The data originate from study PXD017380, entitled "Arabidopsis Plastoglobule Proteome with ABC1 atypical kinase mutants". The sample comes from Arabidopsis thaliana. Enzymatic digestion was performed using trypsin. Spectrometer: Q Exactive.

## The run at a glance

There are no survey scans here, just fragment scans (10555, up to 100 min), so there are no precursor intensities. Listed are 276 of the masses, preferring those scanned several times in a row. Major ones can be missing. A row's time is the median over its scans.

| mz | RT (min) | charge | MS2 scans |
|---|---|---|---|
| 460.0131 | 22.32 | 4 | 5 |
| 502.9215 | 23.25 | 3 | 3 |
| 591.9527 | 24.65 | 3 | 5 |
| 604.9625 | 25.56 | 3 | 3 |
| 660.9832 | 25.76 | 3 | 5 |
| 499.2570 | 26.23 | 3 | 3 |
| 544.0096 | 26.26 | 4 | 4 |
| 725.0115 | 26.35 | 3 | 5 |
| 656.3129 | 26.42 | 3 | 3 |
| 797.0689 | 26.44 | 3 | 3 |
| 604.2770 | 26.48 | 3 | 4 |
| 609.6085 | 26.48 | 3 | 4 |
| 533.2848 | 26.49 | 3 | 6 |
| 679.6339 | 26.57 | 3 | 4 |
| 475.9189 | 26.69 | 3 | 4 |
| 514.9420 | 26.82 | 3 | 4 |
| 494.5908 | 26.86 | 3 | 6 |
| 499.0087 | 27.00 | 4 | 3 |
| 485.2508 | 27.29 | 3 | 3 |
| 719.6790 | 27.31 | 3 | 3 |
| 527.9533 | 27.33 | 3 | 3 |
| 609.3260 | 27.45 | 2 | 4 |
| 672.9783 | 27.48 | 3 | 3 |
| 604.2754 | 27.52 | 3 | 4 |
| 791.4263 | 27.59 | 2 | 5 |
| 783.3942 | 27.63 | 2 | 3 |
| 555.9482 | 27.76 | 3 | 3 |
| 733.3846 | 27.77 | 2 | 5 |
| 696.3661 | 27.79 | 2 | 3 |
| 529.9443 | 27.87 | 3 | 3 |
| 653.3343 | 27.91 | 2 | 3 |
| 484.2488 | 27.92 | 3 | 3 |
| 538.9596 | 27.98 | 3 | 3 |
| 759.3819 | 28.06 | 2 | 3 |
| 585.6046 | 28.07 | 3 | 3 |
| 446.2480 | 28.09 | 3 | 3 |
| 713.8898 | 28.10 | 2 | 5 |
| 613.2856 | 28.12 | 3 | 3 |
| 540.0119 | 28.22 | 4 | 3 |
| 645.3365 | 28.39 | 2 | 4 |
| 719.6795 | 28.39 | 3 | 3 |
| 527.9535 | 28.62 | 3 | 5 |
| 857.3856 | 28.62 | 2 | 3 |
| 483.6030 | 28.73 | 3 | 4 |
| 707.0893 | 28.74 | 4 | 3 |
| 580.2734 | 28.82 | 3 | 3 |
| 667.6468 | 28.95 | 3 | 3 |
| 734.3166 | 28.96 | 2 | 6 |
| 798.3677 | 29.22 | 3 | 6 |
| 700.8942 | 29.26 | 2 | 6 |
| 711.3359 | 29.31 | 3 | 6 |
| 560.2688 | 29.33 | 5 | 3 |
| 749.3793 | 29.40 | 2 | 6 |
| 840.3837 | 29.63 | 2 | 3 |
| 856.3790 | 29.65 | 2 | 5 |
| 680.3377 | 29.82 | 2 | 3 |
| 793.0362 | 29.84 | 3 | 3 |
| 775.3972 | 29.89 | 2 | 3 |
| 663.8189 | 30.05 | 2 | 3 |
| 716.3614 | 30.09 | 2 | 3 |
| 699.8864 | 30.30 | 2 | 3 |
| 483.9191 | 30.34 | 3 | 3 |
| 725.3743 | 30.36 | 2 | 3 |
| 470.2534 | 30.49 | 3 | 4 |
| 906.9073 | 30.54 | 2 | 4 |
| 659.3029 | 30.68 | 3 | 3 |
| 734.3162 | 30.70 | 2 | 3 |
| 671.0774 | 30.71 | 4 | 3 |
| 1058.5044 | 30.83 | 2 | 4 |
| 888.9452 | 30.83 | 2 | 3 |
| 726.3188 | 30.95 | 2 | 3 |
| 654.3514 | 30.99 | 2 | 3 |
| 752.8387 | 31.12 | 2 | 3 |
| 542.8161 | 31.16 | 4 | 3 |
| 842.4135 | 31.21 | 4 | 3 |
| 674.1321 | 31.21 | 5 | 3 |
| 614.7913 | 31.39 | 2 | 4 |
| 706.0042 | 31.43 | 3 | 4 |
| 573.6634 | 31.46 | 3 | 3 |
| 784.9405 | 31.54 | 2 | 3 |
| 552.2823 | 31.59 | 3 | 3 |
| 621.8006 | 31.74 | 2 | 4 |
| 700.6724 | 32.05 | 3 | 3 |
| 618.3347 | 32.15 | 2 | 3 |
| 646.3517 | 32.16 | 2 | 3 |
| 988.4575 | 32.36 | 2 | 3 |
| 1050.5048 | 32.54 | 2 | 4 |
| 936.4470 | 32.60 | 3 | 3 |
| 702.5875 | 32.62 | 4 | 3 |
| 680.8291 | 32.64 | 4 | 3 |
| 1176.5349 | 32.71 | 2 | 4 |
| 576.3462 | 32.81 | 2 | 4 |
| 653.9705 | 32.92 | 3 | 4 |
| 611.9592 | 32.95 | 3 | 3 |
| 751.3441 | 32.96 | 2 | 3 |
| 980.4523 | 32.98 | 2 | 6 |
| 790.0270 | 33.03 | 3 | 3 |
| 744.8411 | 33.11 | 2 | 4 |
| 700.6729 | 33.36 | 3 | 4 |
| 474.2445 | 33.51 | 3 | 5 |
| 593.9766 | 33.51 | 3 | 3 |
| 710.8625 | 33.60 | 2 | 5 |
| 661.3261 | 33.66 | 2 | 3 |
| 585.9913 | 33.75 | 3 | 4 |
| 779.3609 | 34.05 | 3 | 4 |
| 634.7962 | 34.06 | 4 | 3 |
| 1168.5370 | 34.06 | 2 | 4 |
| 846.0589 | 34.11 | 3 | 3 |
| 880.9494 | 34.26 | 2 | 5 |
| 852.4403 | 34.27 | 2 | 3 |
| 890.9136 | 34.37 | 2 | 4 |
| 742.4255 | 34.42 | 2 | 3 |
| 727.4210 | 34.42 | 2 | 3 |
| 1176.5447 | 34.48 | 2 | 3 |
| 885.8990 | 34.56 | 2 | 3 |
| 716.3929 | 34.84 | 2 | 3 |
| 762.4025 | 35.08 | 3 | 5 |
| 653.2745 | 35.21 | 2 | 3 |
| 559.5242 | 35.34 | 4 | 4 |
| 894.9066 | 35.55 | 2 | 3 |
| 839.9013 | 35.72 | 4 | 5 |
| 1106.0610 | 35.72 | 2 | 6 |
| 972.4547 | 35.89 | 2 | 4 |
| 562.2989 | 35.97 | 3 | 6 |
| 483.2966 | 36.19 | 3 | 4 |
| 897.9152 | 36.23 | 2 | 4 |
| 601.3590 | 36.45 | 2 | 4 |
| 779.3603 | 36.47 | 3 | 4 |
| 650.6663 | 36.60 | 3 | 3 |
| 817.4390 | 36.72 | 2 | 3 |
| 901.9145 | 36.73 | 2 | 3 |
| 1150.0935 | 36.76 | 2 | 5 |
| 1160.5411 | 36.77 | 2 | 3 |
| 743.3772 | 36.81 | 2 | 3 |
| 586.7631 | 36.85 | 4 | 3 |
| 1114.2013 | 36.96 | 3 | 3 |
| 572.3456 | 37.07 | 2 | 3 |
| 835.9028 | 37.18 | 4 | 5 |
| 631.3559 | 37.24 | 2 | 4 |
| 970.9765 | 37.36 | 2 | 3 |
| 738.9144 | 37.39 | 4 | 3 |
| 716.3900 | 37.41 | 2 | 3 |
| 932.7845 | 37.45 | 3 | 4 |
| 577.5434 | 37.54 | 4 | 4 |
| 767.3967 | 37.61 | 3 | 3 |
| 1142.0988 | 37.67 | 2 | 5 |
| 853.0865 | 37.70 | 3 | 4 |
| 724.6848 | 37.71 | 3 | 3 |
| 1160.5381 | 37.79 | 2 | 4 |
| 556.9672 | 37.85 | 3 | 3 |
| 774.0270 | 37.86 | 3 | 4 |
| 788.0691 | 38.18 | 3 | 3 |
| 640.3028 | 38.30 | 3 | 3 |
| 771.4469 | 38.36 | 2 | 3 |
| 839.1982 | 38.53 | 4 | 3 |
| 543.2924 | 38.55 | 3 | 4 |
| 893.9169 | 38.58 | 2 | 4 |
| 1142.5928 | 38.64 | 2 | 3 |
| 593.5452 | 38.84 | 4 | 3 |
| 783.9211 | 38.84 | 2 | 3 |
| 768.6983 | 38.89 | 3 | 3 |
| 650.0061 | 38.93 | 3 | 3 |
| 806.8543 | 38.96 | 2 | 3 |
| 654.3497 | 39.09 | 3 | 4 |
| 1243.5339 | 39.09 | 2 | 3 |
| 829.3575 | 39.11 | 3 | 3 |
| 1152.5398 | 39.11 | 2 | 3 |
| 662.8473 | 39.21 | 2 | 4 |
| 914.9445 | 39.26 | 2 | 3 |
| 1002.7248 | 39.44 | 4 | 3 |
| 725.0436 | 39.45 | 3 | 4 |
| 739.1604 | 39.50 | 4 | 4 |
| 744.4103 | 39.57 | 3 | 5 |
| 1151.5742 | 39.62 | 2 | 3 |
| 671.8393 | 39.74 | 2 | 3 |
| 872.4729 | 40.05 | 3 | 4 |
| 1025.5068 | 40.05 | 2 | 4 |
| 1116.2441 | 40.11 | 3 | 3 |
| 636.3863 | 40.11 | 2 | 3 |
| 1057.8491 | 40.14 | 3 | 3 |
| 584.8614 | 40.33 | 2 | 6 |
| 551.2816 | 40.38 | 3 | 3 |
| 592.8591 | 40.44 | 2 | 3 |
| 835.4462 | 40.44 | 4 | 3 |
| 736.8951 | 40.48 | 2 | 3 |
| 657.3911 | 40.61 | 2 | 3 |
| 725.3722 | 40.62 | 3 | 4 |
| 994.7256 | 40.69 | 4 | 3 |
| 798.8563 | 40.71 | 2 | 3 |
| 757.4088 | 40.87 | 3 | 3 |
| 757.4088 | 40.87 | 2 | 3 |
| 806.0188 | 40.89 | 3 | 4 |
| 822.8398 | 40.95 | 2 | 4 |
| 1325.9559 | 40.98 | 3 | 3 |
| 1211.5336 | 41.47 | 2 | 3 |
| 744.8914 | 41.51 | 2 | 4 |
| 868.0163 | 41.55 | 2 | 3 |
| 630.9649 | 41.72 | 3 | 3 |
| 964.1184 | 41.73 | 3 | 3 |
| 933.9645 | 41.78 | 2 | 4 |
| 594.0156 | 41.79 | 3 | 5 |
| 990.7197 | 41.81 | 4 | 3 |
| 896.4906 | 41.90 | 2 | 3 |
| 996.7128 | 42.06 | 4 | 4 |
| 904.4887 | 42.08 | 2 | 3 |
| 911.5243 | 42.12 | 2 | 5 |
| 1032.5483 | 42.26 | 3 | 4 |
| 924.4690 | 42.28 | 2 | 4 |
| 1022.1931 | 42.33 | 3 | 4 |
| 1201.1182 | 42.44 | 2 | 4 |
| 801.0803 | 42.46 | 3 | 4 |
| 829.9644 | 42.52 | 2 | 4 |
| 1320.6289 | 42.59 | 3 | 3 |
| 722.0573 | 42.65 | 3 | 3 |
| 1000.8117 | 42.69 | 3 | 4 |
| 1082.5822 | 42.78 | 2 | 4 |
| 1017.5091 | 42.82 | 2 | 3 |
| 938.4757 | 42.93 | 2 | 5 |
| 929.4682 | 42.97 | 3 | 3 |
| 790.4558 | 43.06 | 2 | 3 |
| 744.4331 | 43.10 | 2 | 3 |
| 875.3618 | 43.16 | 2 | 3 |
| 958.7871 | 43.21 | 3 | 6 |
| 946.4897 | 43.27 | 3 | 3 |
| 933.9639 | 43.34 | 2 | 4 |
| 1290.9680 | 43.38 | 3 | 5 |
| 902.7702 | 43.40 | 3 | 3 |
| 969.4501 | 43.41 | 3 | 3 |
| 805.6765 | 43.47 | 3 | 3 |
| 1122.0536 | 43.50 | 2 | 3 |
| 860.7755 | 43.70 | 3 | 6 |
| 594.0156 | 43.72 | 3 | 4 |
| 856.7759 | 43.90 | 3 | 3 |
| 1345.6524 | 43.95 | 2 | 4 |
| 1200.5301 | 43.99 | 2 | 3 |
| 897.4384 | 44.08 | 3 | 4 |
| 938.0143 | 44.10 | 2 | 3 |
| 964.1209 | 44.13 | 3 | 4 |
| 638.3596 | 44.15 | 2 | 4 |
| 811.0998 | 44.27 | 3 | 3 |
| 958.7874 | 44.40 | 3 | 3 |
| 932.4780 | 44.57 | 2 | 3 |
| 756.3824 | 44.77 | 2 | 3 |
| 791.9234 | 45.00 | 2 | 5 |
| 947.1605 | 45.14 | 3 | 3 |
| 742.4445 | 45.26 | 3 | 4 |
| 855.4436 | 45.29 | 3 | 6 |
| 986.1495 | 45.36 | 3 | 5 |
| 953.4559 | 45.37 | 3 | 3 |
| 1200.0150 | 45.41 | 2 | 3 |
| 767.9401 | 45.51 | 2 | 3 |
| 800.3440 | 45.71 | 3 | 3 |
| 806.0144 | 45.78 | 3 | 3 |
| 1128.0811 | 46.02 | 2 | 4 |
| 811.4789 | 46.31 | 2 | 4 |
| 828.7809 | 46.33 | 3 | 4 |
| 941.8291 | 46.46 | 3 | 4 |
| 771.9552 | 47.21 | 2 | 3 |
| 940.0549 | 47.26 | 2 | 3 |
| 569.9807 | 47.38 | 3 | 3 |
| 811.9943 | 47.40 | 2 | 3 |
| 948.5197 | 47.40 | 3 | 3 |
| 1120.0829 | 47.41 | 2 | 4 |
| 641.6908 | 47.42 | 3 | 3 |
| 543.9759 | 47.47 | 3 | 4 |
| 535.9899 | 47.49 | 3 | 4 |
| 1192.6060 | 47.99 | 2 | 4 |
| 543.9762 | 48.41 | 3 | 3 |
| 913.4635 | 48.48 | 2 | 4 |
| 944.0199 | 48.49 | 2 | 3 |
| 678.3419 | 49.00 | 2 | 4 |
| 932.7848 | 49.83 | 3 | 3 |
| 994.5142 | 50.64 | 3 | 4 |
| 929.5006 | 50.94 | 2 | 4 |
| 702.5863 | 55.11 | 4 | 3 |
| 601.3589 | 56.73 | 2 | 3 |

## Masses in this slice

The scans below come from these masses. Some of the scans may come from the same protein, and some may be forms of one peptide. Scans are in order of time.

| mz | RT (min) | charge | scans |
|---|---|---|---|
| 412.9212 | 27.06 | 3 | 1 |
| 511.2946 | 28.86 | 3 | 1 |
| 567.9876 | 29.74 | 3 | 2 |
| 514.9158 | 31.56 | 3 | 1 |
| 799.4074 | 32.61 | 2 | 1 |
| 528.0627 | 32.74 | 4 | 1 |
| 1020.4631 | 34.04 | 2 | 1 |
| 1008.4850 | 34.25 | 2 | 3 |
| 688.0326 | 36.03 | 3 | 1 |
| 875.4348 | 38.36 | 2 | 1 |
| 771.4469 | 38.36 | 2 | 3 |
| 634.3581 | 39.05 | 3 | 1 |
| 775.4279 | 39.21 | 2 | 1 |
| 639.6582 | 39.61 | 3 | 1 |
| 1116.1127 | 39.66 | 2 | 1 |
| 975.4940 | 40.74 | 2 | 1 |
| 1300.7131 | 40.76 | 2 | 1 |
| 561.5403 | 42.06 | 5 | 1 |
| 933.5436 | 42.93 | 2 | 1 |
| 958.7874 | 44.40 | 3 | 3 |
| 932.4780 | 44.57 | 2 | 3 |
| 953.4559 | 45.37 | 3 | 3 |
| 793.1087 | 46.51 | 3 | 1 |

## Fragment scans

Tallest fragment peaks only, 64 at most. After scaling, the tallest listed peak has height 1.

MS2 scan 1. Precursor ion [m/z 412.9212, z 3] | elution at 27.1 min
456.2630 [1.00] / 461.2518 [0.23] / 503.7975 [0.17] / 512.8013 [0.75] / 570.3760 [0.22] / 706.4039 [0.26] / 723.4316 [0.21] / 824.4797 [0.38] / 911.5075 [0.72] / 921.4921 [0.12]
Match: VILSTH[Oxidation]LGRPK (prob. 0.75)
Protein: Phosphoglycerate kinase 1, chloroplastic (PGK1, Q9LD57) (or a close relative), if the peptide is right
Interpreted peaks: 456.26 (y8++), 503.80 (y9-H2O++), 512.80 (y9++), 570.38 (y5+), 706.40 (y6-NH3+), 723.43 (y6+), 824.48 (y7+), 911.51 (y8+)

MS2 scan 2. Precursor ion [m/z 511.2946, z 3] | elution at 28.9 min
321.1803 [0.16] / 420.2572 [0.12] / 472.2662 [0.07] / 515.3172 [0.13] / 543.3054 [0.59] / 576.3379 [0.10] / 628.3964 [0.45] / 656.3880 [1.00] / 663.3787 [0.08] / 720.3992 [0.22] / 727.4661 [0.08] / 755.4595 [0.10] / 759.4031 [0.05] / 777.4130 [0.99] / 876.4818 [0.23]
Match: RPFAAIVGGSK[Formyl]VSSK (prob. 0.55); alternatively RPFAAIVGGS[Formyl]KVSSK (prob. 0.10); alternatively RPFAAIVGGSKVSS[Formyl]K (prob. 0.10); alternatively RPFAAIVGGSKVS[Formyl]SK (prob. 0.10)
Protein: Phosphoglycerate kinase 1, chloroplastic (PGK1, Q9LD57) (or a close relative)
Interpreted peaks for the first candidate: 321.18 (y3+), 472.27 (b4+), 543.31 (b5+), 576.34 (y5+), 628.40 (a6+), 656.39 (b6+), 663.38 (y6+), 720.40 (y7+), 727.47 (a7+), 755.46 (b7+), 759.40 (y8-H2O+), 777.41 (y8+), 876.48 (y9+)

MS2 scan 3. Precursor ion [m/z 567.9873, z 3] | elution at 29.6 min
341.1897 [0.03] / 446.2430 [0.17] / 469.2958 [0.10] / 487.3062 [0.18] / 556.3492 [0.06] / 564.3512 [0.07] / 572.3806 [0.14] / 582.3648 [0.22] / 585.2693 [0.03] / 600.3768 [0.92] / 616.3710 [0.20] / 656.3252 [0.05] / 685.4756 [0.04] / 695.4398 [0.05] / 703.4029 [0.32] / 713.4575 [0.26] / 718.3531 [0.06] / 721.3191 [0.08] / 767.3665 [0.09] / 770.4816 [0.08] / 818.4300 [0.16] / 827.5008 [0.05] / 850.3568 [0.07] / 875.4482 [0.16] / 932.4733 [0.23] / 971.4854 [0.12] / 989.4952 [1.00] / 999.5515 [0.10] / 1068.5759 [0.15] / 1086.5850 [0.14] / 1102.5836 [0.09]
Match: KGVTTIIGGGDSVAAVEK (prob. 0.90)
Protein: Phosphoglycerate kinase 1, chloroplastic (PGK1, Q9LD57) (or a close relative)
Interpreted peaks: 572.38 (a6+), 582.36 (b6-H2O+), 600.38 (b6+), 616.37 (y6+), 703.40 (y7+), 713.46 (b7+), 770.48 (b8+), 818.43 (y8+), 827.50 (b9+), 875.45 (y9+), 932.47 (y10+), 971.49 (y11-H2O+), 989.50 (y11+), 999.55 (b11+), 1068.58 (b12-H2O+), 1086.59 (b12+), 1102.58 (y12+)

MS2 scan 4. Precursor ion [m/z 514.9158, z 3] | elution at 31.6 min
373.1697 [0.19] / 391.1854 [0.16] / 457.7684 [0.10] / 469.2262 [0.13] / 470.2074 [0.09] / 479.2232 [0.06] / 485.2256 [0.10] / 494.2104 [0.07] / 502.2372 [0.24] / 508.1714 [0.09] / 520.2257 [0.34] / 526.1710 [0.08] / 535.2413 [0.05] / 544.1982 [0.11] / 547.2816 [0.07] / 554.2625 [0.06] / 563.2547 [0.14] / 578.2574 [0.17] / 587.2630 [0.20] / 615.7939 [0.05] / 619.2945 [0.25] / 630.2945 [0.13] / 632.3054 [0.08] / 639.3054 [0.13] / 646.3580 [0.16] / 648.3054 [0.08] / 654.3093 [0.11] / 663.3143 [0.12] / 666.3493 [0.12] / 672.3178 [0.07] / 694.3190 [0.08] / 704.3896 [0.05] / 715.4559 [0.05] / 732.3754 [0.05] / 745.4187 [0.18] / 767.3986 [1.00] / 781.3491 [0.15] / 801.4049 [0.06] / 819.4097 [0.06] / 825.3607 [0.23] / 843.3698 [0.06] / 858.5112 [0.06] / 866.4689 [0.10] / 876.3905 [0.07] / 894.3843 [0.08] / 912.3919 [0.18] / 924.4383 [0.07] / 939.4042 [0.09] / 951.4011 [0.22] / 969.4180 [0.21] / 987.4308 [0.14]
Match: unassigned

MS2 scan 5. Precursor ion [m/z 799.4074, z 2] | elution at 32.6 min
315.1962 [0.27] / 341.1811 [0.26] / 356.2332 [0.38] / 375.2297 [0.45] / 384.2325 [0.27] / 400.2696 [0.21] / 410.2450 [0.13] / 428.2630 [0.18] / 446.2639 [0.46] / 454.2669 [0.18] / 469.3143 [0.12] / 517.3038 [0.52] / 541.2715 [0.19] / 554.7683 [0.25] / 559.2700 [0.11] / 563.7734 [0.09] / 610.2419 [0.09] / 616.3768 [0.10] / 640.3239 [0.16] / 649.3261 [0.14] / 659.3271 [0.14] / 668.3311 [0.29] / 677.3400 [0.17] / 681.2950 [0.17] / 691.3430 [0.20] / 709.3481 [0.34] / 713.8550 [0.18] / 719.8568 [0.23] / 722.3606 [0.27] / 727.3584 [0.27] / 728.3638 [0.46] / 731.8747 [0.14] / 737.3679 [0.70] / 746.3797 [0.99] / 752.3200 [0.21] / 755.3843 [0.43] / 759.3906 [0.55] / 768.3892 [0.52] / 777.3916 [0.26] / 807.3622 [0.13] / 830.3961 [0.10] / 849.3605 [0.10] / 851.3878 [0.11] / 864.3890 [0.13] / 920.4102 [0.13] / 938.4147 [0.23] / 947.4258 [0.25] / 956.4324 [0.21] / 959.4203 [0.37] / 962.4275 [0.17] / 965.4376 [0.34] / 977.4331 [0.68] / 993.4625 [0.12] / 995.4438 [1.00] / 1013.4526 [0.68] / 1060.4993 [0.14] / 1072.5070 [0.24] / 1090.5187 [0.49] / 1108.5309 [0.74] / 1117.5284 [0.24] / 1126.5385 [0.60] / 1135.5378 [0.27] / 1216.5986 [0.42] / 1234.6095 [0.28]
Match: GVTTIIGGGDSVAAVEK + an aluminium ion in place of three protons (+23.958 Da) (site open) (prob. 0.40)
Protein: Phosphoglycerate kinase 1, chloroplastic (PGK1, Q9LD57) (or a close relative), if the peptide is right
Interpreted peaks: 341.18 (b4-H2O+), 375.23 (y3+), 446.26 (y4+), 454.27 (b5-H2O+), 517.30 (y5+), 554.77 (y12-H2O++), 563.77 (y12++), 616.38 (y6+), 938.41 (y10-H2O+), 956.43 (y10+), 995.44 (y11-H2O+), 1013.45 (y11+), 1108.53 (y12-H2O+), 1126.54 (y12+)

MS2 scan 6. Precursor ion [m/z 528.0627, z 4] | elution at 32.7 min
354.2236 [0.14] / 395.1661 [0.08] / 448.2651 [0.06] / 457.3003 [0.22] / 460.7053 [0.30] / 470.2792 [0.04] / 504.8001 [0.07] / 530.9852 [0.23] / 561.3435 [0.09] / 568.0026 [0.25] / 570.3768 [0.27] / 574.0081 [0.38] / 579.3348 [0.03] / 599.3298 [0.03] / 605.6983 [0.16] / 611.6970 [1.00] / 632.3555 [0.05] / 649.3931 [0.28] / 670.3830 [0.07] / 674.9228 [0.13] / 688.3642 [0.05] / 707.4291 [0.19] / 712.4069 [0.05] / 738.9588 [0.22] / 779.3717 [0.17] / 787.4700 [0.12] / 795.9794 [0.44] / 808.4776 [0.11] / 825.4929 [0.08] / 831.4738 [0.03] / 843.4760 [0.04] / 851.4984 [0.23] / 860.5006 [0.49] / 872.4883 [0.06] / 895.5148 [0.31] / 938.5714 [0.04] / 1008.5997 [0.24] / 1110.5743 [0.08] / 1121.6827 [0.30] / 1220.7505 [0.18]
Match: YLIENGAKVILSTHLGRPK (prob. 0.99)
Protein: Phosphoglycerate kinase 1, chloroplastic (PGK1, Q9LD57)
Interpreted peaks: 354.22 (y6++), 448.27 (y8++), 504.80 (y9++), 530.99 (y15+++), 561.34 (y10++), 570.38 (y5+), 574.01 (y16+++), 611.70 (y17+++), 649.39 (y18+++), 674.92 (y12++), 707.43 (y6+), 738.96 (y14++), 787.47 (y15-NH3++), 795.98 (y15++), 808.48 (y7+), 851.50 (y16-H2O++), 860.50 (y16++), 895.51 (y8+), 1008.60 (y9+), 1121.68 (y10+), 1220.75 (y11+)

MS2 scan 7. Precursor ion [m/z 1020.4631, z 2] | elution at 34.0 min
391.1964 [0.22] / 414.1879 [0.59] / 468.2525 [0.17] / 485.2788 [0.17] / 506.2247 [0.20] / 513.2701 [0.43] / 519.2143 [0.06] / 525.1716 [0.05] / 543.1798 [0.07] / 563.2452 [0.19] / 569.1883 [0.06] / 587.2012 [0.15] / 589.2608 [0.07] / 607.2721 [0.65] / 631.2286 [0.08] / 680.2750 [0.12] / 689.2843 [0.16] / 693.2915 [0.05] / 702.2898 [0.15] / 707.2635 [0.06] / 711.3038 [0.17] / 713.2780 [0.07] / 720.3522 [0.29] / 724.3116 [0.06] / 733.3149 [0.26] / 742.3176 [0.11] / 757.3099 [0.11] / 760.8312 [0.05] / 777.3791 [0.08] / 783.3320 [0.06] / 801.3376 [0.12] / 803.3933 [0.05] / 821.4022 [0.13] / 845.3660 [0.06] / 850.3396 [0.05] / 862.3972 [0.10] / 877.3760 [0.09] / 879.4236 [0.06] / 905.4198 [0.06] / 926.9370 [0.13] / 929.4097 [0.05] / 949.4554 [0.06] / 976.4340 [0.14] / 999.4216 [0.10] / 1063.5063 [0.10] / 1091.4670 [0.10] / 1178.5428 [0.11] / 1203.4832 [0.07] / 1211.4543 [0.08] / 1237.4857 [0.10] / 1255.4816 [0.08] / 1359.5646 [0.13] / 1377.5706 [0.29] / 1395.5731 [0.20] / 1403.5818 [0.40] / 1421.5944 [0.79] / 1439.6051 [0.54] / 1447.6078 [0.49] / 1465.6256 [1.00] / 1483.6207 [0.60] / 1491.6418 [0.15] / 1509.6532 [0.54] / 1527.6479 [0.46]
Match: ADLNVPLDDNQTITDDTR and an aluminium ion in place of three protons (+23.958 Da), position not fixed by the fragments (prob. 0.90)
Protein: Phosphoglycerate kinase 1, chloroplastic (PGK1, Q9LD57)
Interpreted peaks: 391.20 (y3+), 485.28 (a5+), 506.22 (y4+), 513.27 (b5+), 589.26 (y5-H2O+), 607.27 (y5+), 707.26 (internal-PLD[Cation:Al]DNQ), 720.35 (y6+), 803.39 (y7-H2O+), 821.40 (y7+), 845.37 (b8-NH3+), 862.40 (b8+), 949.46 (y8+), 976.43 (y17-NH3++), 1063.51 (y9+), 1091.47 (b10+), 1178.54 (y10+), 1509.65 (y13-H2O+), 1527.65 (y13+)

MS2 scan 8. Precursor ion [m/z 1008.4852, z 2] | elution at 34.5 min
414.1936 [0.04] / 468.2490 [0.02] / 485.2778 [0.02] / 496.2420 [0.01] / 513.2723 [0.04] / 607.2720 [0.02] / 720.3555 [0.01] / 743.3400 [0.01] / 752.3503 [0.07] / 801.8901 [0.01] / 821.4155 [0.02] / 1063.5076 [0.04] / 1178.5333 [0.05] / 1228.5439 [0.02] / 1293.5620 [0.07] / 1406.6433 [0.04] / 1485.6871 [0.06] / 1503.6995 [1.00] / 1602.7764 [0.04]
Relative to scan 7, the neutral mass is about 23.96 Da lighter. Recurring here: that scan's b5+, y5+, y6+, y7+, y9+ and y10+. Moved by the same mass: that scan's y13+ to 1503.70.
Match: ADLNVPLDDNQTITDDTR (prob. 0.99)
Protein: Phosphoglycerate kinase 1, chloroplastic (PGK1, Q9LD57)
Interpreted peaks: 414.19 (b4+), 485.28 (a5+), 496.24 (b5-NH3+), 513.27 (b5+), 607.27 (y5+), 720.36 (y6+), 743.34 (y13-H2O++), 752.35 (y13++), 801.89 (y14++), 821.42 (y7+), 1063.51 (y9+), 1178.53 (y10+), 1293.56 (y11+), 1406.64 (y12+), 1485.69 (y13-H2O+), 1503.70 (y13+), 1602.78 (y14+)

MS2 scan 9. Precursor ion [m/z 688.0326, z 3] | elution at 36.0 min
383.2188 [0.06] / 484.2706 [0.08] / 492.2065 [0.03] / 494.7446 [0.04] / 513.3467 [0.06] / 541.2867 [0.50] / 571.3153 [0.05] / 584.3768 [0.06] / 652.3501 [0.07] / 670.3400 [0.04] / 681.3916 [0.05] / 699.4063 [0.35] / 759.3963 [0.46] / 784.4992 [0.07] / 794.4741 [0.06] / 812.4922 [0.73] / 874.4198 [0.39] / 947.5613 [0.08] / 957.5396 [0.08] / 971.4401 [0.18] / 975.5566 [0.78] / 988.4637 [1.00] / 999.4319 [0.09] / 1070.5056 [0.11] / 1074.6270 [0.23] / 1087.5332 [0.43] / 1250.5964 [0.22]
Match: KLASLADLYVNDAFGTAHR (prob. 0.99)
Protein: Phosphoglycerate kinase 1, chloroplastic (PGK1, Q9LD57) (or a close relative)
Interpreted peaks: 383.22 (y3+), 513.35 (b5+), 541.29 (y5+), 584.38 (b6+), 652.35 (b12++), 670.34 (y6-H2O+), 681.39 (b7-H2O+), 699.41 (b7+), 759.40 (y7+), 784.50 (a8+), 794.47 (b8-H2O+), 812.49 (b8+), 874.42 (y8+), 947.56 (a9+), 957.54 (b9-H2O+), 971.44 (y9-NH3+), 975.56 (b9+), 988.46 (y9+), 1070.51 (y10-NH3+), 1074.63 (b10+), 1087.53 (y10+), 1250.60 (y11+)

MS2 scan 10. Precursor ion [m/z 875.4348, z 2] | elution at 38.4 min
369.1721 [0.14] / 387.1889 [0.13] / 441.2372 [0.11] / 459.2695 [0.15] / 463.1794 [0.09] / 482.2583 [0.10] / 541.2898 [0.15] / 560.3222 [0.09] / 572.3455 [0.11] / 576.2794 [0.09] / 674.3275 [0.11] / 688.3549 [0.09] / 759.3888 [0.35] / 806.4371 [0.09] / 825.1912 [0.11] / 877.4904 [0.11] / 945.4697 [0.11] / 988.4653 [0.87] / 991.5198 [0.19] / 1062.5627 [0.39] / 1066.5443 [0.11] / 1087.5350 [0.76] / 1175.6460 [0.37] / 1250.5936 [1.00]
Against scan 9, the neutral mass is about 312.22 Da lighter. Recurring here: that scan's y5+, y7+, y9+, y10+ and y11+. Shifted by that mass: scan 9's b7+ to 387.19 (b4+ here).
Match: SLADLYVNDAFGTAHR (prob. 0.90)
Protein: Phosphoglycerate kinase 1, chloroplastic (PGK1, Q9LD57) (or a close relative)
Interpreted peaks: 387.19 (b4+), 482.26 (b5-H2O+), 541.29 (y5+), 688.35 (y6+), 759.39 (y7+), 988.47 (y9+), 1087.54 (y10+), 1250.59 (y11+)

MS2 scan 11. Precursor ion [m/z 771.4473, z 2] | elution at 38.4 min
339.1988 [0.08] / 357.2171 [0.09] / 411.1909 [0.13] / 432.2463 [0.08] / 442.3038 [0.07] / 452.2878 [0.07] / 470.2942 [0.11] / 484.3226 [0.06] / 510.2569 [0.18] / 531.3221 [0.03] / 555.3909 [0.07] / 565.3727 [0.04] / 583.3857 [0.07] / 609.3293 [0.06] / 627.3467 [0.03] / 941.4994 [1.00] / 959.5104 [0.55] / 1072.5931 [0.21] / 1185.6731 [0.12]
Match: GVSLLLP[Oxidation]TDVVVADK (prob. 0.35)
Protein: Phosphoglycerate kinase 1, chloroplastic (PGK1, Q9LD57), if the peptide is right
Interpreted peaks: 339.20 (b4-H2O+), 357.22 (b4+), 432.25 (y4+), 442.30 (a5+), 452.29 (b5-H2O+), 470.29 (b5+), 531.32 (y5+), 555.39 (a6+), 565.37 (b6-H2O+), 583.39 (b6+), 941.50 (y9-H2O+), 959.51 (y9+), 1072.59 (y10+), 1185.67 (y11+)

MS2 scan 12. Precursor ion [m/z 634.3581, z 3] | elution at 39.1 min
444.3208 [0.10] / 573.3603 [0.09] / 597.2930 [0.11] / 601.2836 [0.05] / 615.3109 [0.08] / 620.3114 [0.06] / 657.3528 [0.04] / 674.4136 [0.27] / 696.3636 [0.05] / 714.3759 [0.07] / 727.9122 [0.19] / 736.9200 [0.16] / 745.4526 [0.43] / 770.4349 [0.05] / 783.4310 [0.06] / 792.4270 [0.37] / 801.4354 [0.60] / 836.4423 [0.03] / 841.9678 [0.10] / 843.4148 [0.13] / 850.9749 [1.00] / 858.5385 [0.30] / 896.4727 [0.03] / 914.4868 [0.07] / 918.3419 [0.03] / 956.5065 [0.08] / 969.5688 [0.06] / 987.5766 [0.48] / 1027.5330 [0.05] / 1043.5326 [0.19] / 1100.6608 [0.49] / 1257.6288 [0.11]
Match: SLVEEDKLELATELLAK (prob. 0.99)
Protein: Phosphoglycerate kinase 1, chloroplastic (PGK1, Q9LD57)
Interpreted peaks: 444.32 (y4+), 573.36 (y5+), 674.41 (y6+), 727.91 (y13-H2O++), 736.92 (y13++), 745.45 (y7+), 792.43 (y14-H2O++), 801.44 (y14++), 841.97 (y15-H2O++), 850.97 (y15++), 858.54 (y8+), 896.47 (b8-H2O+), 914.49 (b8+), 969.57 (y9-H2O+), 987.58 (y9+), 1043.53 (b9+), 1100.66 (y10+)

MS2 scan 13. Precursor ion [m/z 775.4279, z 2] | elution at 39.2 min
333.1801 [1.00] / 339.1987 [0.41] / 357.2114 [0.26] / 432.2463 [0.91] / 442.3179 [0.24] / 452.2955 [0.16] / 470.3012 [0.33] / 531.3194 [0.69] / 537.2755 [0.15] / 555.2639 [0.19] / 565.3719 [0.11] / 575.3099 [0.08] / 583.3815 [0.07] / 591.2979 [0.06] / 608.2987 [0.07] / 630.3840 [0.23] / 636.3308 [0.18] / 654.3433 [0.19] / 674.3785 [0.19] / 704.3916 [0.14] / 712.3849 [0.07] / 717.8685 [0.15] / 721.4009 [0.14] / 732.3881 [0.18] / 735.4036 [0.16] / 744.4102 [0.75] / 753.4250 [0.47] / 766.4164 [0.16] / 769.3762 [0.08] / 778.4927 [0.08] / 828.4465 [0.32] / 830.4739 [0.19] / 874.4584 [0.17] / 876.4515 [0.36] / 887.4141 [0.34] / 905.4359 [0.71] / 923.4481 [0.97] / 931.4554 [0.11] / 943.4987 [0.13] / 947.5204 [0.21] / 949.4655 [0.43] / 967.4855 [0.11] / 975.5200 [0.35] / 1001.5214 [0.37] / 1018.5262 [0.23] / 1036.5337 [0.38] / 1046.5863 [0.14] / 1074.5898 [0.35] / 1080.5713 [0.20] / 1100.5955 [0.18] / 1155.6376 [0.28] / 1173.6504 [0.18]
Match: GVSLLLPTDVVVADK with an aluminium ion in place of three protons (+23.958 Da) (unlocalised) (prob. 0.90)
Protein: Phosphoglycerate kinase 1, chloroplastic (PGK1, Q9LD57)
Interpreted peaks: 333.18 (y3+), 339.20 (b4-H2O+), 357.21 (b4+), 432.25 (y4+), 452.30 (b5-H2O+), 470.30 (b5+), 531.32 (y5+), 565.37 (b6-H2O+), 583.38 (b6+), 630.38 (y6+), 766.42 (precursor-H2O++), 769.38 (y7+), 949.47 (y9-H2O+), 967.49 (y9+), 1001.52 (b10-H2O+), 1080.57 (y10+), 1100.60 (b11-H2O+)

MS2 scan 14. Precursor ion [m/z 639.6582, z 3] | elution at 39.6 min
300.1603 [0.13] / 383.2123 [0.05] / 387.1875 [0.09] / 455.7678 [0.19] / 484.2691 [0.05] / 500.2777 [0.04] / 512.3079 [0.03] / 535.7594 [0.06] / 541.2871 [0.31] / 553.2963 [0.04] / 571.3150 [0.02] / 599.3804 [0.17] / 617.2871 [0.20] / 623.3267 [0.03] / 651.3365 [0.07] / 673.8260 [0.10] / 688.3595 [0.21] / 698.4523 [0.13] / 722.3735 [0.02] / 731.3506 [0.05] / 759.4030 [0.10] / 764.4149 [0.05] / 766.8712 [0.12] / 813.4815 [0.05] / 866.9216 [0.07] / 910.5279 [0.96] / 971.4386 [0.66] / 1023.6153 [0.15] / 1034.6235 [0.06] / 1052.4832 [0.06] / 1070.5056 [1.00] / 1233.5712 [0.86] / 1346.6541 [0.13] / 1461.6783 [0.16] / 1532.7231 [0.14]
Against scan 9, the neutral mass is about 145.12 Da lighter. Recurring here: that scan's y3+, y5+ and y7+.
Match: LASLADLYVN[Ammonia-loss]DAFGTAHR (prob. 0.75)
Protein: Phosphoglycerate kinase 1, chloroplastic (PGK1, Q9LD57) (or a close relative), if the peptide is right
Interpreted peaks: 383.21 (y3+), 387.19 (internal-SLAD), 484.27 (y4+), 535.76 (y10++), 541.29 (y5+), 553.30 (b6-H2O+), 571.32 (b6+), 617.29 (y11++), 673.83 (y12++), 688.36 (y6+), 731.35 (y13++), 759.40 (y7+), 766.87 (y14++), 866.92 (y16++), 971.44 (y9+), 1052.48 (y10-H2O+), 1070.51 (y10+), 1233.57 (y11+), 1346.65 (y12+), 1461.68 (y13+), 1532.72 (y14+)

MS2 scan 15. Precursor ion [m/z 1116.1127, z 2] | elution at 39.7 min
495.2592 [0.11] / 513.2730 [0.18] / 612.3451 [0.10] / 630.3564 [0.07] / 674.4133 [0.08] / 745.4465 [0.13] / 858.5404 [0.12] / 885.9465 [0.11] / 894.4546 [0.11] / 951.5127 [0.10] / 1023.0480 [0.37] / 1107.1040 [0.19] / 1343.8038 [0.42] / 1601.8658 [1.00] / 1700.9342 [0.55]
Against scan 12, this peptide measures about 330.16 Da heavier. Shared peaks include scan 12's y6+, y7+ and y8+.
Match: SVGSSLVEEDKLELATELLAK (prob. 0.90)
Protein: Phosphoglycerate kinase 1, chloroplastic (PGK1, Q9LD57)
Interpreted peaks: 513.27 (b6-H2O+), 612.35 (b7-H2O+), 630.36 (b7+), 674.41 (y6+), 745.45 (y7+), 858.54 (y8+), 885.95 (b17-NH3++), 894.45 (b17++), 1023.05 (y19++), 1107.10 (precursor-H2O++), 1343.80 (y12+), 1601.87 (y14+), 1700.93 (y15+)

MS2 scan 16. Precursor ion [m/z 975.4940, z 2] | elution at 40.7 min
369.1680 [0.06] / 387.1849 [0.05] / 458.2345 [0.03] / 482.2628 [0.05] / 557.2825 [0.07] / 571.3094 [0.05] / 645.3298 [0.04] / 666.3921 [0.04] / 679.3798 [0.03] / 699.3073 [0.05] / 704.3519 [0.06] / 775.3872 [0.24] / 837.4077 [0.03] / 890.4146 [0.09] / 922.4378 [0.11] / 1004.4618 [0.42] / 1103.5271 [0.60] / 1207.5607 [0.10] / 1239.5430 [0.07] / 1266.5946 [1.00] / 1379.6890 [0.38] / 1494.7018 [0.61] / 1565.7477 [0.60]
Match: LASLADLYVNDAFGTAH[Oxidation]R (prob. 0.70)
Protein: Phosphoglycerate kinase 1, chloroplastic (PGK1, Q9LD57) (or a close relative), if the peptide is right
Interpreted peaks: 557.28 (y5+), 571.31 (b6+), 666.39 (b7-H2O+), 704.35 (y6+), 775.39 (y7+), 890.41 (y8+), 1004.46 (y9+), 1103.53 (y10+), 1266.59 (y11+), 1379.69 (y12+), 1494.70 (y13+), 1565.75 (y14+)

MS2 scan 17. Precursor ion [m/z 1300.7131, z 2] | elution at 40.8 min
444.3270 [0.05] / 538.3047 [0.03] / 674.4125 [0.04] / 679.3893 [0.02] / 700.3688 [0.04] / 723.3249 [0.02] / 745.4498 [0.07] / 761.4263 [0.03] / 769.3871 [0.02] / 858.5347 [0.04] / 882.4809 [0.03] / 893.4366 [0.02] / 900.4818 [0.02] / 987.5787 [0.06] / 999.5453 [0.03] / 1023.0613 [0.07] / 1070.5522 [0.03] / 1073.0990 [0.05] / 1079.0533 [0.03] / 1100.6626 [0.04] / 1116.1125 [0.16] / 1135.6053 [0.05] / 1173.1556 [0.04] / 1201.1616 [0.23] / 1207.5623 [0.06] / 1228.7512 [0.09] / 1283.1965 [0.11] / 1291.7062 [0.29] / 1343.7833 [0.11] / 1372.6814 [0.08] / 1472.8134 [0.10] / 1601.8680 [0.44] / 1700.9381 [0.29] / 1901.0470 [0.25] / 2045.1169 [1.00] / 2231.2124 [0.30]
Compared with scan 15, the neutral mass is about 369.20 Da heavier. Shared peaks include scan 15's y6+, y7+, y8+, y12+, y14+, y15+ and y19++. Shifted by that mass, divided by the ion's charge: scan 15's b7+ to 999.55 (b11+ here), b17++ to 1079.05 (b21++ here).
Match: AQGLSVGSSLVEEDKLELATELLAK (prob. 0.99)
Protein: Phosphoglycerate kinase 1, chloroplastic (PGK1, Q9LD57)
Interpreted peaks: 538.30 (b6-H2O+), 674.41 (y6+), 700.37 (b8+), 745.45 (y7+), 769.39 (b9-H2O+), 858.53 (y8+), 882.48 (b10-H2O+), 900.48 (b10+), 987.58 (y9+), 999.55 (b11+), 1023.06 (y19++), 1070.55 (b21-NH3++), 1079.05 (b21++), 1100.66 (y10+), 1116.11 (y21++), 1135.61 (b22++), 1201.16 (y23++), 1228.75 (y11+), 1291.71 (precursor-H2O++), 1343.78 (y12+), 1372.68 (b14+), 1472.81 (y13+), 1601.87 (y14+), 1700.94 (y15+), 1901.05 (y17+), 2045.12 (y19+), 2231.21 (y21+)

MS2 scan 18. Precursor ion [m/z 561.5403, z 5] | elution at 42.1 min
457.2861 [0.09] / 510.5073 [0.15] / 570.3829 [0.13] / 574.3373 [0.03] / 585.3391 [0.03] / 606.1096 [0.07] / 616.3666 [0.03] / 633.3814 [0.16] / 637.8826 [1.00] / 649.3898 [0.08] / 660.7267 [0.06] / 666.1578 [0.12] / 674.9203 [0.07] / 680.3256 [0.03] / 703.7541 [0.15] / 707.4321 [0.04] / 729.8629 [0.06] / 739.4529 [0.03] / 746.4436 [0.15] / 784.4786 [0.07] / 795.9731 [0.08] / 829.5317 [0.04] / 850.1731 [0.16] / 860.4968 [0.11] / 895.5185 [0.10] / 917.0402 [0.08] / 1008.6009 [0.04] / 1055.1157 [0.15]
Against scan 6, the neutral mass is about 694.44 Da heavier. The peaks in common include that scan's y5+, y6+, y8+, y9+, y12++, y15++, y16++ and y18+++.
Match: AAIPTIKYLIENGAKVILSTHLGRPK (prob. 0.99)
Protein: Phosphoglycerate kinase 1, chloroplastic (PGK1, Q9LD57)
Interpreted peaks: 457.29 (y4+), 510.51 (y23^5), 570.38 (y5+), 649.39 (y18+++), 674.92 (y12++), 703.75 (y19+++), 707.43 (y6+), 746.44 (y20+++), 795.97 (y15++), 850.17 (y23+++), 860.50 (y16++), 895.52 (y8+), 917.04 (y17++), 1008.60 (y9+), 1055.12 (y19++)

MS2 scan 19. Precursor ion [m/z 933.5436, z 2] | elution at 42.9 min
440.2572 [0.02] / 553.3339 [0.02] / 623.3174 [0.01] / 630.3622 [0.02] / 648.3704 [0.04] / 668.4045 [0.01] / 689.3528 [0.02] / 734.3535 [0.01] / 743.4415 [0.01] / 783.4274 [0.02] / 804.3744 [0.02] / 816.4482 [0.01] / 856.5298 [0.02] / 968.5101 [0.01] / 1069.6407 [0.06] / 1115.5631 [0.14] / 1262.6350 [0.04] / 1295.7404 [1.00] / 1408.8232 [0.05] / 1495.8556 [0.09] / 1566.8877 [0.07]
Match: SLVASLPEGGVLLLENVR (prob. 0.99)
Protein: Phosphoglycerate kinase 1, chloroplastic (PGK1, Q9LD57)
Interpreted peaks: 440.26 (b5-H2O+), 553.33 (b6-H2O+), 630.36 (y5+), 648.37 (y12++), 668.40 (b7+), 743.44 (y6+), 856.53 (y7+), 1069.64 (y10+), 1295.74 (y12+), 1408.82 (y13+), 1495.86 (y14+), 1566.89 (y15+)

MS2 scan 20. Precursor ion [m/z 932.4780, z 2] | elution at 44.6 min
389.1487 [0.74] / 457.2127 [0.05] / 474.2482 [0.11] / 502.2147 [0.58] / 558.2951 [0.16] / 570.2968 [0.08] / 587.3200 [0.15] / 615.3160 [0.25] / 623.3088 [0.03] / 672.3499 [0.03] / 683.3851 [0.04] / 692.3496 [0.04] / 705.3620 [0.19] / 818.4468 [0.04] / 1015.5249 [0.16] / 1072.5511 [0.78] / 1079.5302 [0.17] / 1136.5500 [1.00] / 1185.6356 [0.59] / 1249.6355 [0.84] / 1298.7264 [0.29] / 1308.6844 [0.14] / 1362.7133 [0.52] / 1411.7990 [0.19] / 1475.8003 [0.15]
Match: C[Carbamidomethyl]DILLLGGGM[Oxidation]IFTFYK (prob. 0.99)
Protein: Phosphoglycerate kinase 1, chloroplastic (PGK1, Q9LD57) (or a close relative)
Interpreted peaks: 389.15 (b3+), 558.30 (y4+), 587.32 (a5+), 615.32 (b5+), 705.36 (y5+), 818.45 (y6+), 1015.52 (y9-CH4SO+), 1072.55 (y10-CH4SO+), 1079.53 (y9+), 1136.55 (y10+), 1185.64 (y11-CH4SO+), 1249.64 (y11+), 1362.71 (y12+), 1411.80 (y13-CH4SO+), 1475.80 (y13+)

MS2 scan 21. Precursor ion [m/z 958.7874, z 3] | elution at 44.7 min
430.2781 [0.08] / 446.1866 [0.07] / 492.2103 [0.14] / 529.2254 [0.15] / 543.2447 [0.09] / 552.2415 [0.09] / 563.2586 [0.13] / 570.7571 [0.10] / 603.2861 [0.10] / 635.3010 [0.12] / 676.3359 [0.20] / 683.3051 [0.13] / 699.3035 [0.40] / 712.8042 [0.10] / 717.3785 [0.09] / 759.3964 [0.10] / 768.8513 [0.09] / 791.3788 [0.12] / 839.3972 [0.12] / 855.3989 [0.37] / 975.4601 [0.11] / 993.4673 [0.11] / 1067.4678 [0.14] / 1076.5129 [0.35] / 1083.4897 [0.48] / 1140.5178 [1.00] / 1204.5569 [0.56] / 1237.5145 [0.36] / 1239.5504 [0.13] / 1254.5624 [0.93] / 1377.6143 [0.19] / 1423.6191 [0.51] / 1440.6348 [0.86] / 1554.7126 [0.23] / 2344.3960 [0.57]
Match: TFNEALDTTQTVIWNGPMGVFEM[Oxidation]EK (prob. 0.90)
Protein: Phosphoglycerate kinase 1, chloroplastic (PGK1, Q9LD57)
Interpreted peaks: 492.21 (b4+), 552.24 (y4+), 563.26 (b5+), 570.76 (y10++), 676.34 (b6+), 699.30 (y5+), 768.85 (y13-NH3++), 791.38 (b7+), 855.40 (y7+), 975.46 (b9-H2O+), 993.47 (b9+), 1076.51 (y10-CH4SO+), 1083.49 (y9+), 1140.52 (y10+), 1204.56 (b11-H2O+), 1237.51 (y11-NH3+), 1254.56 (y11+), 1423.62 (y12-NH3+), 1440.63 (y12+)

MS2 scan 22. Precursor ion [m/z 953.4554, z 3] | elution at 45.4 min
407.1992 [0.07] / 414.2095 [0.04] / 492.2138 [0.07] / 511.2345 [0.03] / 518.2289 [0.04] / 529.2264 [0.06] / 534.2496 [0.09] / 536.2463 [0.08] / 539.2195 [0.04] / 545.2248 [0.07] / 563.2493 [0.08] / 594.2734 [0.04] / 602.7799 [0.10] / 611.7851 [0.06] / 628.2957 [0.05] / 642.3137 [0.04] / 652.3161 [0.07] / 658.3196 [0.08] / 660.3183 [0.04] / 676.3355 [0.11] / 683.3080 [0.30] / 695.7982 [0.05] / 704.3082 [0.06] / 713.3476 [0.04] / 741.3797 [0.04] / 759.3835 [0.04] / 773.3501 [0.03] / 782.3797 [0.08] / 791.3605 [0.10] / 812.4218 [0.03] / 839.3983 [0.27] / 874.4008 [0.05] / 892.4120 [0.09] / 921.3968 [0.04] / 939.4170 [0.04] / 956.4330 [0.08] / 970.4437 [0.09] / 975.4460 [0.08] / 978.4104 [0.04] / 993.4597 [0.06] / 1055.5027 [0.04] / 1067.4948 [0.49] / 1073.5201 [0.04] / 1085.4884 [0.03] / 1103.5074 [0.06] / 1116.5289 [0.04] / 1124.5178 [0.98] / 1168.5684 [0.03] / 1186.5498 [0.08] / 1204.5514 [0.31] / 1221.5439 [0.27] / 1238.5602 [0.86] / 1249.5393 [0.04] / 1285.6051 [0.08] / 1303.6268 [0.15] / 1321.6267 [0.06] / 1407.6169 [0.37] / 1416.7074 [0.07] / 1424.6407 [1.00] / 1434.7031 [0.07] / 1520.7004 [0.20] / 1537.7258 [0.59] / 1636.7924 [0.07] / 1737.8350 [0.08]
Against scan 21, the neutral mass is about 16.00 Da lighter. Recurring here: scan 21's b4+, b5+, b6+, b7+ and b9+. Shifted by that mass: scan 21's y4+ to 536.25, y5+ to 683.31, y7+ to 839.40, y9+ to 1067.49, y10+ to 1124.52.
Match: TFNEALDTTQTVIWNGPMGVFEMEK (prob. 0.99)
Protein: Phosphoglycerate kinase 1, chloroplastic (PGK1, Q9LD57)
Interpreted peaks: 407.20 (y3+), 492.21 (b4+), 518.23 (y4-H2O+), 534.25 (y9++), 536.25 (y4+), 563.25 (b5+), 658.32 (b6-H2O+), 676.34 (b6+), 683.31 (y5+), 704.31 (y12-NH3++), 773.35 (b7-H2O+), 782.38 (y6+), 791.36 (b7+), 839.40 (y7+), 874.40 (b8-H2O+), 892.41 (b8+), 970.44 (y8+), 975.45 (b9-H2O+), 993.46 (b9+), 1067.49 (y9+), 1103.51 (b10-H2O+), 1124.52 (y10+), 1204.55 (b11-H2O+), 1221.54 (y11-NH3+), 1238.56 (y11+), 1303.63 (b12-H2O+), 1321.63 (b12+), 1407.62 (y12-NH3+), 1416.71 (b13-H2O+), 1424.64 (y12+), 1434.70 (b13+), 1520.70 (y13-NH3+), 1537.73 (y13+), 1636.79 (y14+), 1737.84 (y15+)

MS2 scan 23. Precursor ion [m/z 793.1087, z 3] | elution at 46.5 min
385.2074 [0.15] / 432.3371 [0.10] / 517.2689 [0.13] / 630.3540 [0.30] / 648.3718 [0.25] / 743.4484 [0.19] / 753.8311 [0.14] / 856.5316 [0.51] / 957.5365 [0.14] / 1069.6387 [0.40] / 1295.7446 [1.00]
Compared with scan 19, the neutral mass is about 511.23 Da heavier. Recurring here: that scan's y5+, y6+, y7+, y10+, y12+ and y12++.
Match: GPEVESLVASLPEGGVLLLENVR (prob. 0.90)
Protein: Phosphoglycerate kinase 1, chloroplastic (PGK1, Q9LD57)
Interpreted peaks: 517.27 (y4+), 630.35 (y5+), 648.37 (y12++), 743.45 (y6+), 856.53 (y7+), 1069.64 (y10+), 1295.74 (y12+)

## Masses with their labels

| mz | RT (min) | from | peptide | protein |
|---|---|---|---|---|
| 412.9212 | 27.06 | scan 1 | VILSTH[Oxidation]LGRPK (uncertain) | PGK1 (or a close relative), if the peptide is right |
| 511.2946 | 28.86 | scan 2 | RPFAAIVGGSK[Formyl]VSSK (site uncertain) | PGK1 (or a close relative) |
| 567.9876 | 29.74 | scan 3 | KGVTTIIGGGDSVAAVEK | PGK1 (or a close relative) |
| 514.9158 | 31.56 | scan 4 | unknown | - |
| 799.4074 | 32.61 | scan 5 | GVTTIIGGGDSVAAVEK plus an aluminium ion in place of three protons (+23.958 Da), site not determined (only a guess) | PGK1 (or a close relative), if the peptide is right |
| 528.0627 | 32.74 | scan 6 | YLIENGAKVILSTHLGRPK | PGK1 |
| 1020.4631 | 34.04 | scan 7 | ADLNVPLDDNQTITDDTR and an aluminium ion in place of three protons (+23.958 Da), position not fixed by the fragments | PGK1 |
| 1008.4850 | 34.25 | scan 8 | ADLNVPLDDNQTITDDTR | PGK1 |
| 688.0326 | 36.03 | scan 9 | KLASLADLYVNDAFGTAHR | PGK1 (or a close relative) |
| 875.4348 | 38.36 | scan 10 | SLADLYVNDAFGTAHR | PGK1 (or a close relative) |
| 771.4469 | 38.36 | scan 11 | GVSLLLP[Oxidation]TDVVVADK (only a guess) | PGK1, if the peptide is right |
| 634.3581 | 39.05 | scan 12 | SLVEEDKLELATELLAK | PGK1 |
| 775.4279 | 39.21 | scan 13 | GVSLLLPTDVVVADK, carrying an aluminium ion in place of three protons (+23.958 Da) at an undetermined site | PGK1 |
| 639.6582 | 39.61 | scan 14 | LASLADLYVN[Ammonia-loss]DAFGTAHR (uncertain) | PGK1 (or a close relative), if the peptide is right |
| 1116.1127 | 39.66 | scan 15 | SVGSSLVEEDKLELATELLAK | PGK1 |
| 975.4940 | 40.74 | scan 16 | LASLADLYVNDAFGTAH[Oxidation]R (uncertain) | PGK1 (or a close relative), if the peptide is right |
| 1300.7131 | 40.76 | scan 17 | AQGLSVGSSLVEEDKLELATELLAK | PGK1 |
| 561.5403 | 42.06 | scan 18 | AAIPTIKYLIENGAKVILSTHLGRPK | PGK1 |
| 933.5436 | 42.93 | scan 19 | SLVASLPEGGVLLLENVR | PGK1 |
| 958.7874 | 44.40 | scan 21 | TFNEALDTTQTVIWNGPMGVFEM[Oxidation]EK | PGK1 |
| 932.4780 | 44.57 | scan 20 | C[Carbamidomethyl]DILLLGGGM[Oxidation]IFTFYK | PGK1 (or a close relative) |
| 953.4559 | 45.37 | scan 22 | TFNEALDTTQTVIWNGPMGVFEMEK | PGK1 |
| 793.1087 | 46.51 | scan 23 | GPEVESLVASLPEGGVLLLENVR | PGK1 |

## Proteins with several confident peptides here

- Scans 2, 3, 6, 7, 8, 9, 10, 12, 13, 15, 17, 18, 19, 20, 21, 22 and 23: 15 peptides of Phosphoglycerate kinase 1, chloroplastic (PGK1, Q9LD57). These scans cover residues 99-116, 119-144, 175-197, 212-230, 267-281, 292-332, 337-351, 382-406 and 424-441 of its 481 residues. 5 of the peptides could also come from a close relative. Scans 1, 5, 11, 14 and 16 may belong here too.